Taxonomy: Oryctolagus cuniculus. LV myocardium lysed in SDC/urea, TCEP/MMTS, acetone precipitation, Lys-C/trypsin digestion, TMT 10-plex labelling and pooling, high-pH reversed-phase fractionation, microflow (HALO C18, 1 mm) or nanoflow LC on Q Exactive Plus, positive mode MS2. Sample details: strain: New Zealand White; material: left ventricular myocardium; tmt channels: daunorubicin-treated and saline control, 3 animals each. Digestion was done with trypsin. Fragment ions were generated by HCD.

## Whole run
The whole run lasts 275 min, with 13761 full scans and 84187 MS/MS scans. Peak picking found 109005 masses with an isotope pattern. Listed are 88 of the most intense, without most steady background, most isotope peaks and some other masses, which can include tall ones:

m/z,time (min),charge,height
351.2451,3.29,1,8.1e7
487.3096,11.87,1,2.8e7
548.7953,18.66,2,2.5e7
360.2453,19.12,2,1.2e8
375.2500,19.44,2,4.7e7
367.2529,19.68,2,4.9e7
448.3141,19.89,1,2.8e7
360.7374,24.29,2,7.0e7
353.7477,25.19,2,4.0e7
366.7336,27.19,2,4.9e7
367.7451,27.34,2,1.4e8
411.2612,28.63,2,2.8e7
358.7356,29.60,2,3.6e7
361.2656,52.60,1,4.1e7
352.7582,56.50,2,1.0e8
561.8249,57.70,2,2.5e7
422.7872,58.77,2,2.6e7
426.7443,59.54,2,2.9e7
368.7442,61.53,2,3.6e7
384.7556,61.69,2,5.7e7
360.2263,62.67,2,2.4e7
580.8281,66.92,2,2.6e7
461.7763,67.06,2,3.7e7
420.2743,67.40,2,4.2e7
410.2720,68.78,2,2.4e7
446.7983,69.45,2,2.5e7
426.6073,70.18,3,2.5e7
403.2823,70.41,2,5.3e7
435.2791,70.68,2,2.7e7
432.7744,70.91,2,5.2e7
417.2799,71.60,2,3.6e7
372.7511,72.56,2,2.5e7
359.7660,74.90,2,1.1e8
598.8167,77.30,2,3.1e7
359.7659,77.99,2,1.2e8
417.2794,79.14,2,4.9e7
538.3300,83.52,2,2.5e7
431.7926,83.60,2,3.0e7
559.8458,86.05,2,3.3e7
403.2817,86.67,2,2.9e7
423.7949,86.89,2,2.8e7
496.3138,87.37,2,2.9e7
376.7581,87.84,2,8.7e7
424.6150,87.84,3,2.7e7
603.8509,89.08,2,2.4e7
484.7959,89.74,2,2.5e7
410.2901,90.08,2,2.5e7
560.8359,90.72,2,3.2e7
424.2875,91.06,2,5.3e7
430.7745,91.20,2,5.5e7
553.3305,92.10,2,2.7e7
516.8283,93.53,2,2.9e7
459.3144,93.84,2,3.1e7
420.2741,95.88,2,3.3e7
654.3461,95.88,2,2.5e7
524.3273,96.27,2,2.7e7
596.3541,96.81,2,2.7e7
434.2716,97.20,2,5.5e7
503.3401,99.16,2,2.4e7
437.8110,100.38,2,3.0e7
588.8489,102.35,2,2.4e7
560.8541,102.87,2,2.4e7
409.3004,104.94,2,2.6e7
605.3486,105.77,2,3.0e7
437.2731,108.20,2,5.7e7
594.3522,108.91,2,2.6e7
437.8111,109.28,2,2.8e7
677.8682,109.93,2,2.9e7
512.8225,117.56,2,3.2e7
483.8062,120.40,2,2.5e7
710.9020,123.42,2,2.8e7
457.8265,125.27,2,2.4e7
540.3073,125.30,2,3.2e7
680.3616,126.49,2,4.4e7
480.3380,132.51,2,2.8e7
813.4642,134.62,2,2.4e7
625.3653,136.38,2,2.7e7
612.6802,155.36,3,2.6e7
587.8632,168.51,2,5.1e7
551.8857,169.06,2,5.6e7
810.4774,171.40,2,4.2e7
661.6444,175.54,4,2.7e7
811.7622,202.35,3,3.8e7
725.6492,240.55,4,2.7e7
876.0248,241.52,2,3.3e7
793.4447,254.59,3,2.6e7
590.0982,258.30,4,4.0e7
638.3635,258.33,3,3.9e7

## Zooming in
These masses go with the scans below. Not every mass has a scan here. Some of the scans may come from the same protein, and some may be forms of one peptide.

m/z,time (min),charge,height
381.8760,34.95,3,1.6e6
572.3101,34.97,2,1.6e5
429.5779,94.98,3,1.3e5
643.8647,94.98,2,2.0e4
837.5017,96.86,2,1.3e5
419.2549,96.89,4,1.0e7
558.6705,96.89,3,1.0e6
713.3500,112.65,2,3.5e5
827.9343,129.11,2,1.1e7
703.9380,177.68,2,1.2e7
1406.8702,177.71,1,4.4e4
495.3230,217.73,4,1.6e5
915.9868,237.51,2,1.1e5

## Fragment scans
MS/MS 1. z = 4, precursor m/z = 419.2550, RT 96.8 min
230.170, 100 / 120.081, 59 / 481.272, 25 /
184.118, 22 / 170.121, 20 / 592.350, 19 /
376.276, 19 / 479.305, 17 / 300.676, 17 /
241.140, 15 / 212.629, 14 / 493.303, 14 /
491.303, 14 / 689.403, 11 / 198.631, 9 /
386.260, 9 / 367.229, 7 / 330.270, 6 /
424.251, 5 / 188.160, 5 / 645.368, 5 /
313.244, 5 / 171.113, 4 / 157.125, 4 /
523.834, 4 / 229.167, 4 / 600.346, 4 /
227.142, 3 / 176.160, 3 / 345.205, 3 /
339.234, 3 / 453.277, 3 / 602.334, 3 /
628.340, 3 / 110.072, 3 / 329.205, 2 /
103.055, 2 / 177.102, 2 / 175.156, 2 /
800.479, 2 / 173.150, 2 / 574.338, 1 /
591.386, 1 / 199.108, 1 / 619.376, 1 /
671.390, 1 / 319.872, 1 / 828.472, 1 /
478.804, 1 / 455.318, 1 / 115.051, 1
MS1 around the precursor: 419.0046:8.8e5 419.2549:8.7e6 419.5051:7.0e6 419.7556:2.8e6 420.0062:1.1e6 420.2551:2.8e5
Putative peptide: [TMT6plex]-HGGFK[TMT6plex]PTDK[TMT6plex] (prob. 0.99)
Source protein: Creatine kinase M-type (CKM, P00563)
Peak identities:
  110.07 immonium H
  115.05 int. GG
  120.08 immonium F
  171.11 int. PT-CO
  184.12 b1++
  199.11 int. PT
  212.63 b2++
  230.17 cleaved tag
  241.14 b3++
  329.21 b5+++
  339.23 a1
  345.21 y4++
  367.23 b1
  376.28 y1
  424.25 b2
  453.28 a3
  455.32 int. K[TMT6plex]P
  481.27 b3
  491.30 y2
  493.30 b5++
  523.83 y5++
  574.34 y3-H2O
  592.35 y3
  600.35 a4
  619.38 int. GGFK[TMT6plex]
  628.34 b4
  671.39 y4-H2O
  689.40 y4

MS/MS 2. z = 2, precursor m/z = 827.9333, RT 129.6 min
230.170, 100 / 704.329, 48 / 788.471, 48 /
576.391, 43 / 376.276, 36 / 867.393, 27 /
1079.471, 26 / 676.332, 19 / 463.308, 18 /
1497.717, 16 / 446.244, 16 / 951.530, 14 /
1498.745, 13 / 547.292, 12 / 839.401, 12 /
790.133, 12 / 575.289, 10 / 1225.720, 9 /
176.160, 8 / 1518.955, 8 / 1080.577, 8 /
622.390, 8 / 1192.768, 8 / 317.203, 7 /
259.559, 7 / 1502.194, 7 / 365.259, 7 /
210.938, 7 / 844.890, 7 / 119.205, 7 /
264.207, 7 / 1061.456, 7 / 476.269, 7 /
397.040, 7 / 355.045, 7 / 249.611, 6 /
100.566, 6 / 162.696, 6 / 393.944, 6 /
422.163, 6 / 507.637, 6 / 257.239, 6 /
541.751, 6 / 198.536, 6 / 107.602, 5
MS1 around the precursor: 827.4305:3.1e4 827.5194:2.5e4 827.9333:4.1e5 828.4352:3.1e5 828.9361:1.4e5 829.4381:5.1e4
Putative peptide: [TMT6plex]-SEEEYPDLSK[TMT6plex] (prob. 0.99)
Source protein: Creatine kinase M-type (CKM, P00563)
Peak identities:
  230.17 cleaved tag
  317.20 b1
  376.28 y1
  446.24 b2
  463.31 y2
  476.27 y6++
  547.29 a3
  575.29 b3
  576.39 y3
  676.33 a4
  704.33 b4
  788.47 y5
  839.40 a5
  867.39 b5
  951.53 y6
  1061.46 b7-H2O
  1079.47 b7
  1080.58 y7

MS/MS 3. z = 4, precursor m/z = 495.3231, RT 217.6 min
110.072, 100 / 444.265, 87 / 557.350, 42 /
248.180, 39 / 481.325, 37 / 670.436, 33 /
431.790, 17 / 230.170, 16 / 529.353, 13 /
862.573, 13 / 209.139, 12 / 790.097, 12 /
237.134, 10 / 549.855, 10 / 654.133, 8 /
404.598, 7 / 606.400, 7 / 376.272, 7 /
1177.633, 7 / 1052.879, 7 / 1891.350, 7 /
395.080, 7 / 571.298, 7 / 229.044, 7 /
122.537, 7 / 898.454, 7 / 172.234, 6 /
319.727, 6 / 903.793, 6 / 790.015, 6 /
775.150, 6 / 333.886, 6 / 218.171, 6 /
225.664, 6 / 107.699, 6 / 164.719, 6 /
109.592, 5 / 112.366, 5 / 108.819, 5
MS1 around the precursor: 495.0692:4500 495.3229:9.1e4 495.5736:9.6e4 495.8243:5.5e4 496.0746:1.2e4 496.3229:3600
Putative peptide: unassigned

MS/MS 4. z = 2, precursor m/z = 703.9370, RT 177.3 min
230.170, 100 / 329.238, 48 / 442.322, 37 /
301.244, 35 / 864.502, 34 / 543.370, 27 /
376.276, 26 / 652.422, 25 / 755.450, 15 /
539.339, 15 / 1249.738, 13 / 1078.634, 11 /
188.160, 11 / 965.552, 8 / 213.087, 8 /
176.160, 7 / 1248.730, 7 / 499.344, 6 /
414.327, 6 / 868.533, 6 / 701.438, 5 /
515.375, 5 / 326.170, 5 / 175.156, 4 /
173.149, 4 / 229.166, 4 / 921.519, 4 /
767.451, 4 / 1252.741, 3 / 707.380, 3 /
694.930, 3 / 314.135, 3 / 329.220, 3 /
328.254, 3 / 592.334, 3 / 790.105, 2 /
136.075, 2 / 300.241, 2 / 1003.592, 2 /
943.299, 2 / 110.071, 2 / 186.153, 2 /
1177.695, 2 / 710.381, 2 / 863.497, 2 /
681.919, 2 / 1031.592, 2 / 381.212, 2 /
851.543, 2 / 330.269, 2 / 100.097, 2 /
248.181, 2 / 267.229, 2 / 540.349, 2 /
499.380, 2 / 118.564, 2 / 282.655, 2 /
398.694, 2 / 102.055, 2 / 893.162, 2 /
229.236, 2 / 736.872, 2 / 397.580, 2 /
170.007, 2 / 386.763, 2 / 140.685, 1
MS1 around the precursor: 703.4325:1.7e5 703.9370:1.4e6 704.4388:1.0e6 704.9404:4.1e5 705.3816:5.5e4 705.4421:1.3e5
Putative peptide: [TMT6plex]-VLTPDLYK[TMT6plex] (prob. 0.99)
Source protein: Creatine kinase M-type (CKM, P00563)
Peak identities:
  136.08 immonium Y
  213.09 int. PD
  230.17 cleaved tag
  301.24 a1
  314.14 int. TPD
  326.17 int. PDL
  329.24 b1
  376.28 y1
  414.33 a2
  442.32 b2
  515.38 a3
  539.34 y2
  543.37 b3
  652.42 y3
  694.93 precursor-H2O++
  755.45 b5
  767.45 y4
  864.50 y5
  868.53 b6
  965.55 y6
  1031.59 b7
  1078.63 y7

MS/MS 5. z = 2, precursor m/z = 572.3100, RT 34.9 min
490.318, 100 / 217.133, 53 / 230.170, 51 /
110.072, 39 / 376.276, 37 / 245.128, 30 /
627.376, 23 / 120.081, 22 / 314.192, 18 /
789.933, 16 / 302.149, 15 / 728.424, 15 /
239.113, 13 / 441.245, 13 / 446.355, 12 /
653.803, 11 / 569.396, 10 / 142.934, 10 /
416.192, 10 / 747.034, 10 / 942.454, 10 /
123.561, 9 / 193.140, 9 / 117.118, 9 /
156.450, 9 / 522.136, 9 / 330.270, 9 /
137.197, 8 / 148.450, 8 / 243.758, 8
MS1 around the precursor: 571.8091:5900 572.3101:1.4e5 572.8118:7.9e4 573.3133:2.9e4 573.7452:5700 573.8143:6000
Putative peptide: PFGNTHNK[TMT6plex] (prob. 0.99)
Source protein: Creatine kinase M-type (CKM, P00563)
Peak identities:
  110.07 immonium H
  120.08 immonium F
  217.13 a2
  230.17 cleaved tag
  239.11 int. TH
  245.13 b2
  302.15 b3
  376.28 y1
  416.19 b4
  441.25 y6-H2O++
  490.32 y2
  627.38 y3
  728.42 y4

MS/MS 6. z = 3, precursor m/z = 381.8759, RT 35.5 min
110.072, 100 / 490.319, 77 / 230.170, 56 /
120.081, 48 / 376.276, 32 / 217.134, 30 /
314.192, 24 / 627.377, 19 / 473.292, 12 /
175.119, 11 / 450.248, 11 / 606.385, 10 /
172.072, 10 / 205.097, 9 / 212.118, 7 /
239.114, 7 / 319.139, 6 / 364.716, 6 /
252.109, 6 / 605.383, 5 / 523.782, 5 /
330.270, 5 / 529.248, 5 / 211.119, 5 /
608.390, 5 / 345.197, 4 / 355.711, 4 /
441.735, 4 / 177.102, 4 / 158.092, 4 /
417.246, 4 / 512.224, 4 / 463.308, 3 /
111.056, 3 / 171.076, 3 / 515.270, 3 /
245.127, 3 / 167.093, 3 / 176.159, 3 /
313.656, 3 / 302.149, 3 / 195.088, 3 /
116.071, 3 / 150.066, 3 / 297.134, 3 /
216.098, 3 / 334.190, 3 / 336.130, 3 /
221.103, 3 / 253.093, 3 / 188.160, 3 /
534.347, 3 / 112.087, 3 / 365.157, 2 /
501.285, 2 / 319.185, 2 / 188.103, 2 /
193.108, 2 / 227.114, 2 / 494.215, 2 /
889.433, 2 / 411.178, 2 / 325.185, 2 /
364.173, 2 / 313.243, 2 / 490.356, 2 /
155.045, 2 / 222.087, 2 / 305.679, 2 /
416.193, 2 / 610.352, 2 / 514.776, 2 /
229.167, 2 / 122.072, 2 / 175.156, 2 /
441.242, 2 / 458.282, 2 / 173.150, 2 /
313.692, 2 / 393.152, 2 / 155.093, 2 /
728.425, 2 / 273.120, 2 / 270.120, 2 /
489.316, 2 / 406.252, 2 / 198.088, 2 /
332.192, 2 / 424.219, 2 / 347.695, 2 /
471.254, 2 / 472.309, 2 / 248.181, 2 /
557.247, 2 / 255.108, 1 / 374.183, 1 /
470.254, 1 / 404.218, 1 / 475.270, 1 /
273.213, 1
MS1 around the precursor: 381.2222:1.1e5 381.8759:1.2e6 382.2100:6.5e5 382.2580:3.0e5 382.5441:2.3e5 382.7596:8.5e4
Same neutral mass as scan 5, in a different charge state. Shared peaks include scan 5's b2, b3, b4, y1, y2, y3 and y4.
Putative peptide: PFGNTHNK[TMT6plex] (prob. 0.99)
Source protein: Creatine kinase M-type (CKM, P00563)
Peak identities:
  110.07 immonium H
  120.08 immonium F
  172.07 int. GN
  177.10 int. FG-CO
  188.10 int. NT-CO
  198.09 int. NT-H2O
  205.10 int. FG
  211.12 int. TH-CO
  216.10 int. NT
  217.13 a2
  221.10 int. TH-H2O
  230.17 cleaved tag
  239.11 int. TH
  245.13 b2
  252.11 int. HN
  255.11 int. GNT-H2O
  273.12 int. GNT
  302.15 b3
  305.68 y3-NH3++
  314.19 y3++
  319.14 b6-NH3++
  355.71 y4-H2O++
  364.72 y4++
  376.28 y1
  416.19 b4
  441.24 y6-H2O++
  441.74 y6-NH3++
  450.25 y6++
  472.31 y2-H2O
  473.29 y2-NH3
  490.32 y2
  514.78 y7-H2O++
  515.27 y7-NH3++
  523.78 y7++
  610.35 y3-NH3
  627.38 y3
  728.43 y4

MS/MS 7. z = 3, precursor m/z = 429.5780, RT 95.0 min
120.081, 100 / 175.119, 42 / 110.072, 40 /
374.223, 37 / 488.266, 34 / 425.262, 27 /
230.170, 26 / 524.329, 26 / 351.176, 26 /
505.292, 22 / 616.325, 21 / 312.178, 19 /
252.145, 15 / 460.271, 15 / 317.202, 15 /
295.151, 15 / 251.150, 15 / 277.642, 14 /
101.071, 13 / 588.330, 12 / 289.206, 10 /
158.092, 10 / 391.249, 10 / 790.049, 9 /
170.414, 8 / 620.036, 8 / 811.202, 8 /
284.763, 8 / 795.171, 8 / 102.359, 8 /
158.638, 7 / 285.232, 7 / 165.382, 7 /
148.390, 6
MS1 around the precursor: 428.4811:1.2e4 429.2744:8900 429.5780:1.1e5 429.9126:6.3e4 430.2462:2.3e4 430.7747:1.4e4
Putative peptide: [TMT6plex]-SGNQFVLHR (prob. 0.99)
Source protein: Kininogen 1 (KNG1, A0A5F9CHF0)
Peak identities:
  101.07 immonium Q
  110.07 immonium H
  120.08 immonium F
  158.09 y1-NH3
  175.12 y1
  230.17 cleaved tag
  251.15 int. LH
  289.21 a1
  295.15 y2-NH3
  312.18 y2
  317.20 b1
  374.22 b2
  425.26 y3
  460.27 a3
  488.27 b3
  524.33 y4
  588.33 a4
  616.33 b4

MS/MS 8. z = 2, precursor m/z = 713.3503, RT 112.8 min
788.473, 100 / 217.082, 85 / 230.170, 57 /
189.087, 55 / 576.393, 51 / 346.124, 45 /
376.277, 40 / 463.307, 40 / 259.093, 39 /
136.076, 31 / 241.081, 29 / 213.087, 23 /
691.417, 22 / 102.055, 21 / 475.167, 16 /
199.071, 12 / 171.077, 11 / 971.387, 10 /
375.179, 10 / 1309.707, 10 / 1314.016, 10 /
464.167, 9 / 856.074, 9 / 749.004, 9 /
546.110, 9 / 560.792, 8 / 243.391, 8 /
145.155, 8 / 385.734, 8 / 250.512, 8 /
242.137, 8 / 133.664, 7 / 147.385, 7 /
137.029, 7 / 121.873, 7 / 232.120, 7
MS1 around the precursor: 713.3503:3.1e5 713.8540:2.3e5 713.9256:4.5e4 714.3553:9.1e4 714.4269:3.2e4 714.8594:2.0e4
Relative to scan 2, the neutral mass is about 229.17 Da lighter. Recurring here: that scan's y1, y2, y3 and y5. Shifted by that mass: scan 2's b2 to 217.08, b3 to 346.12, b4 to 475.17.
Putative peptide: SEEEYPDLSK[TMT6plex] (prob. 0.99)
Source protein: Creatine kinase M-type (CKM, P00563)
Peak identities:
  102.06 immonium E
  136.08 immonium Y
  189.09 a2
  199.07 b2-H2O
  213.09 int. PD
  217.08 b2
  230.17 cleaved tag
  241.08 int. EE-H2O
  259.09 int. EE
  346.12 b3
  376.28 y1
  385.73 y5-H2O++
  463.31 y2
  475.17 b4
  576.39 y3
  691.42 y4
  788.47 y5

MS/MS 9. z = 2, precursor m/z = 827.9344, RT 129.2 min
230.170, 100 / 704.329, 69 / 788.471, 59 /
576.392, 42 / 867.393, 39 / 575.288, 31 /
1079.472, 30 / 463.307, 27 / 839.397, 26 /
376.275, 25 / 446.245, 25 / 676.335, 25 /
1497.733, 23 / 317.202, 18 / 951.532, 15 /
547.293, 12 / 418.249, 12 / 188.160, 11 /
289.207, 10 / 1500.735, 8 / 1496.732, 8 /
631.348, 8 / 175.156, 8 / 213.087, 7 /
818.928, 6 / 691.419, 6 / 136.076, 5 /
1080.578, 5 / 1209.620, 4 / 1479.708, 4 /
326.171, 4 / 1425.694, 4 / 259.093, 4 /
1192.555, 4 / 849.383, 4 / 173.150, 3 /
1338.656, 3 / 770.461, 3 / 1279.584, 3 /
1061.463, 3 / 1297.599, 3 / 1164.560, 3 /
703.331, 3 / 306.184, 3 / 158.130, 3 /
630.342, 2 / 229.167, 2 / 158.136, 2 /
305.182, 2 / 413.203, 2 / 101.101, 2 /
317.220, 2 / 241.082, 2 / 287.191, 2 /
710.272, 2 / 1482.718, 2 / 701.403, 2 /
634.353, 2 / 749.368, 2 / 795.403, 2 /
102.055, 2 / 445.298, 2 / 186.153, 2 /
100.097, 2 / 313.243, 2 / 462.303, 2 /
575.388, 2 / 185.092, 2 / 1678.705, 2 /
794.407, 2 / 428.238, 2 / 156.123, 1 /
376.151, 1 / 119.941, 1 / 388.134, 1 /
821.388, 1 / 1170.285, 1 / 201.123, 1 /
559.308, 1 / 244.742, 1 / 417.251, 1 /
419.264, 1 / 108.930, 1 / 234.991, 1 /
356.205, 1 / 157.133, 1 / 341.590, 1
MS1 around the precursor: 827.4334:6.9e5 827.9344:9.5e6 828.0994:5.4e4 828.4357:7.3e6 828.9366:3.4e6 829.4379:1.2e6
Same precursor as scan 2 and at about the same time. The peaks in common include that scan's b5, b7, y1, y2, y3, y5, y6 and y7.
Putative peptide: [TMT6plex]-SEEEYPDLSK[TMT6plex] (prob. 0.99)
Source protein: Creatine kinase M-type (CKM, P00563)
Peak identities:
  102.06 immonium E
  136.08 immonium Y
  185.09 int. PD-CO
  201.12 int. LS
  213.09 int. PD
  230.17 cleaved tag
  241.08 int. EE-H2O
  259.09 int. EE
  289.21 a1
  317.20 b1
  326.17 int. PDL
  376.15 int. YPD
  376.28 y1
  388.13 int. EEE
  413.20 int. PDLS
  418.25 a2
  428.24 b2-H2O
  445.30 y2-H2O
  446.25 b2
  463.31 y2
  547.29 a3
  575.29 b3
  576.39 y3
  676.34 a4
  691.42 y4
  704.33 b4
  770.46 y5-H2O
  788.47 y5
  818.93 precursor-H2O++
  839.40 a5
  849.38 b5-H2O
  867.39 b5
  951.53 y6
  1061.46 b7-H2O
  1079.47 b7
  1080.58 y7
  1164.56 a8
  1192.56 b8
  1209.62 y8
  1279.58 b9
  1338.66 y9

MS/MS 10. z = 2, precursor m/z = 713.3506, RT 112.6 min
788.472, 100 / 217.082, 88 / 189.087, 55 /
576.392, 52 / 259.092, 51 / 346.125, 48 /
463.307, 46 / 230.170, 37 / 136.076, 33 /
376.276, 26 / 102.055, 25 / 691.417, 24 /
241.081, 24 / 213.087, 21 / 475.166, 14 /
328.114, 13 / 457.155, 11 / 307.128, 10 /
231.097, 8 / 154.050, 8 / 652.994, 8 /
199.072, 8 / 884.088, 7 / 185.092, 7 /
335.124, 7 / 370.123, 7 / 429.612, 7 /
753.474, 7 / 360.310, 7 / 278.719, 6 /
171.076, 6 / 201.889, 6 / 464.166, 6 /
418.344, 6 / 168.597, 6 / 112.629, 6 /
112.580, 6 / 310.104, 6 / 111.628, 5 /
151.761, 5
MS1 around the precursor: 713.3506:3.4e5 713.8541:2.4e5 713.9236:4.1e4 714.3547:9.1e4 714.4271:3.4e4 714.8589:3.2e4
Same precursor as scan 8 and at about the same time. The peaks in common include scan 8's b2, b3, b4, y1, y2, y3, y4 and y5.
Putative peptide: SEEEYPDLSK[TMT6plex] (prob. 0.99)
Source protein: Creatine kinase M-type (CKM, P00563)
Peak identities:
  102.06 immonium E
  136.08 immonium Y
  185.09 int. PD-CO
  189.09 a2
  199.07 b2-H2O
  213.09 int. PD
  217.08 b2
  230.17 cleaved tag
  231.10 int. EE-CO
  241.08 int. EE-H2O
  259.09 int. EE
  328.11 b3-H2O
  346.13 b3
  376.28 y1
  457.16 b4-H2O
  463.31 y2
  475.17 b4
  576.39 y3
  691.42 y4
  788.47 y5

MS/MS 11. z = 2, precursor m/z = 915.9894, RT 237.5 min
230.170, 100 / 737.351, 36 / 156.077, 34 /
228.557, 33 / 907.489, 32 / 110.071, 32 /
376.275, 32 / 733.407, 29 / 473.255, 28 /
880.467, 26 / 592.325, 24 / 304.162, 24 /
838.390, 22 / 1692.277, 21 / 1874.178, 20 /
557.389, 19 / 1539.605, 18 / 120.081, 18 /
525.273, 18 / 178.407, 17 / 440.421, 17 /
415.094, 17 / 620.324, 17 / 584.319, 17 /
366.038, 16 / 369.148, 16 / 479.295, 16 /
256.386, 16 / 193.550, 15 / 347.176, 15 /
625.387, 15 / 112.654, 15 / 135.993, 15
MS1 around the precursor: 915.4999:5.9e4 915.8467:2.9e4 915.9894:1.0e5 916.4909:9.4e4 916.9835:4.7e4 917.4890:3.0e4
Putative peptide: [TMT6plex]-ENFLFLTPDC[Methylthio]K[TMT6plex] (prob. 0.90)
Source protein: Kininogen 1 (KNG1, A0A5F9CHF0)
Peak identities:
  120.08 immonium F
  230.17 cleaved tag
  376.28 y1
  473.26 b2
  525.27 y2
  592.33 a3
  620.32 b3
  733.41 b4
  737.35 y4

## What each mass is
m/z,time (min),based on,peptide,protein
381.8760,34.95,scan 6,PFGNTHNK[TMT6plex],CKM
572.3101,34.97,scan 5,PFGNTHNK[TMT6plex],CKM
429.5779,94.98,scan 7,[TMT6plex]-SGNQFVLHR,KNG1
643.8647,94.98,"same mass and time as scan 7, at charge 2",[TMT6plex]-SGNQFVLHR,KNG1
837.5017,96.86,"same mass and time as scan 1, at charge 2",[TMT6plex]-HGGFK[TMT6plex]PTDK[TMT6plex],CKM
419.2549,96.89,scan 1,[TMT6plex]-HGGFK[TMT6plex]PTDK[TMT6plex],CKM
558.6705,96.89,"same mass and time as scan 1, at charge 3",[TMT6plex]-HGGFK[TMT6plex]PTDK[TMT6plex],CKM
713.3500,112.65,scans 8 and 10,SEEEYPDLSK[TMT6plex],CKM
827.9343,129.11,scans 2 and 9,[TMT6plex]-SEEEYPDLSK[TMT6plex],CKM
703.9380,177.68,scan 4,[TMT6plex]-VLTPDLYK[TMT6plex],CKM
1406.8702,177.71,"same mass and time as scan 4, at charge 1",[TMT6plex]-VLTPDLYK[TMT6plex],CKM
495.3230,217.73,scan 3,unknown,-
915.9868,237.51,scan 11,[TMT6plex]-ENFLFLTPDC[Methylthio]K[TMT6plex],KNG1

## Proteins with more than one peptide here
- Scans 1, 2, 4, 5, 6, 8, 9 and 10: 4 peptides of Creatine kinase M-type (CKM, P00563). These scans cover residues 2-9, 16-25, 33-40 and 97-105 of its 381 residues.
- Scans 7 and 11: 2 peptides of Kininogen 1 (KNG1, A0A5F9CHF0). These scans cover residues 50-58 and 209-219 of its 633 residues.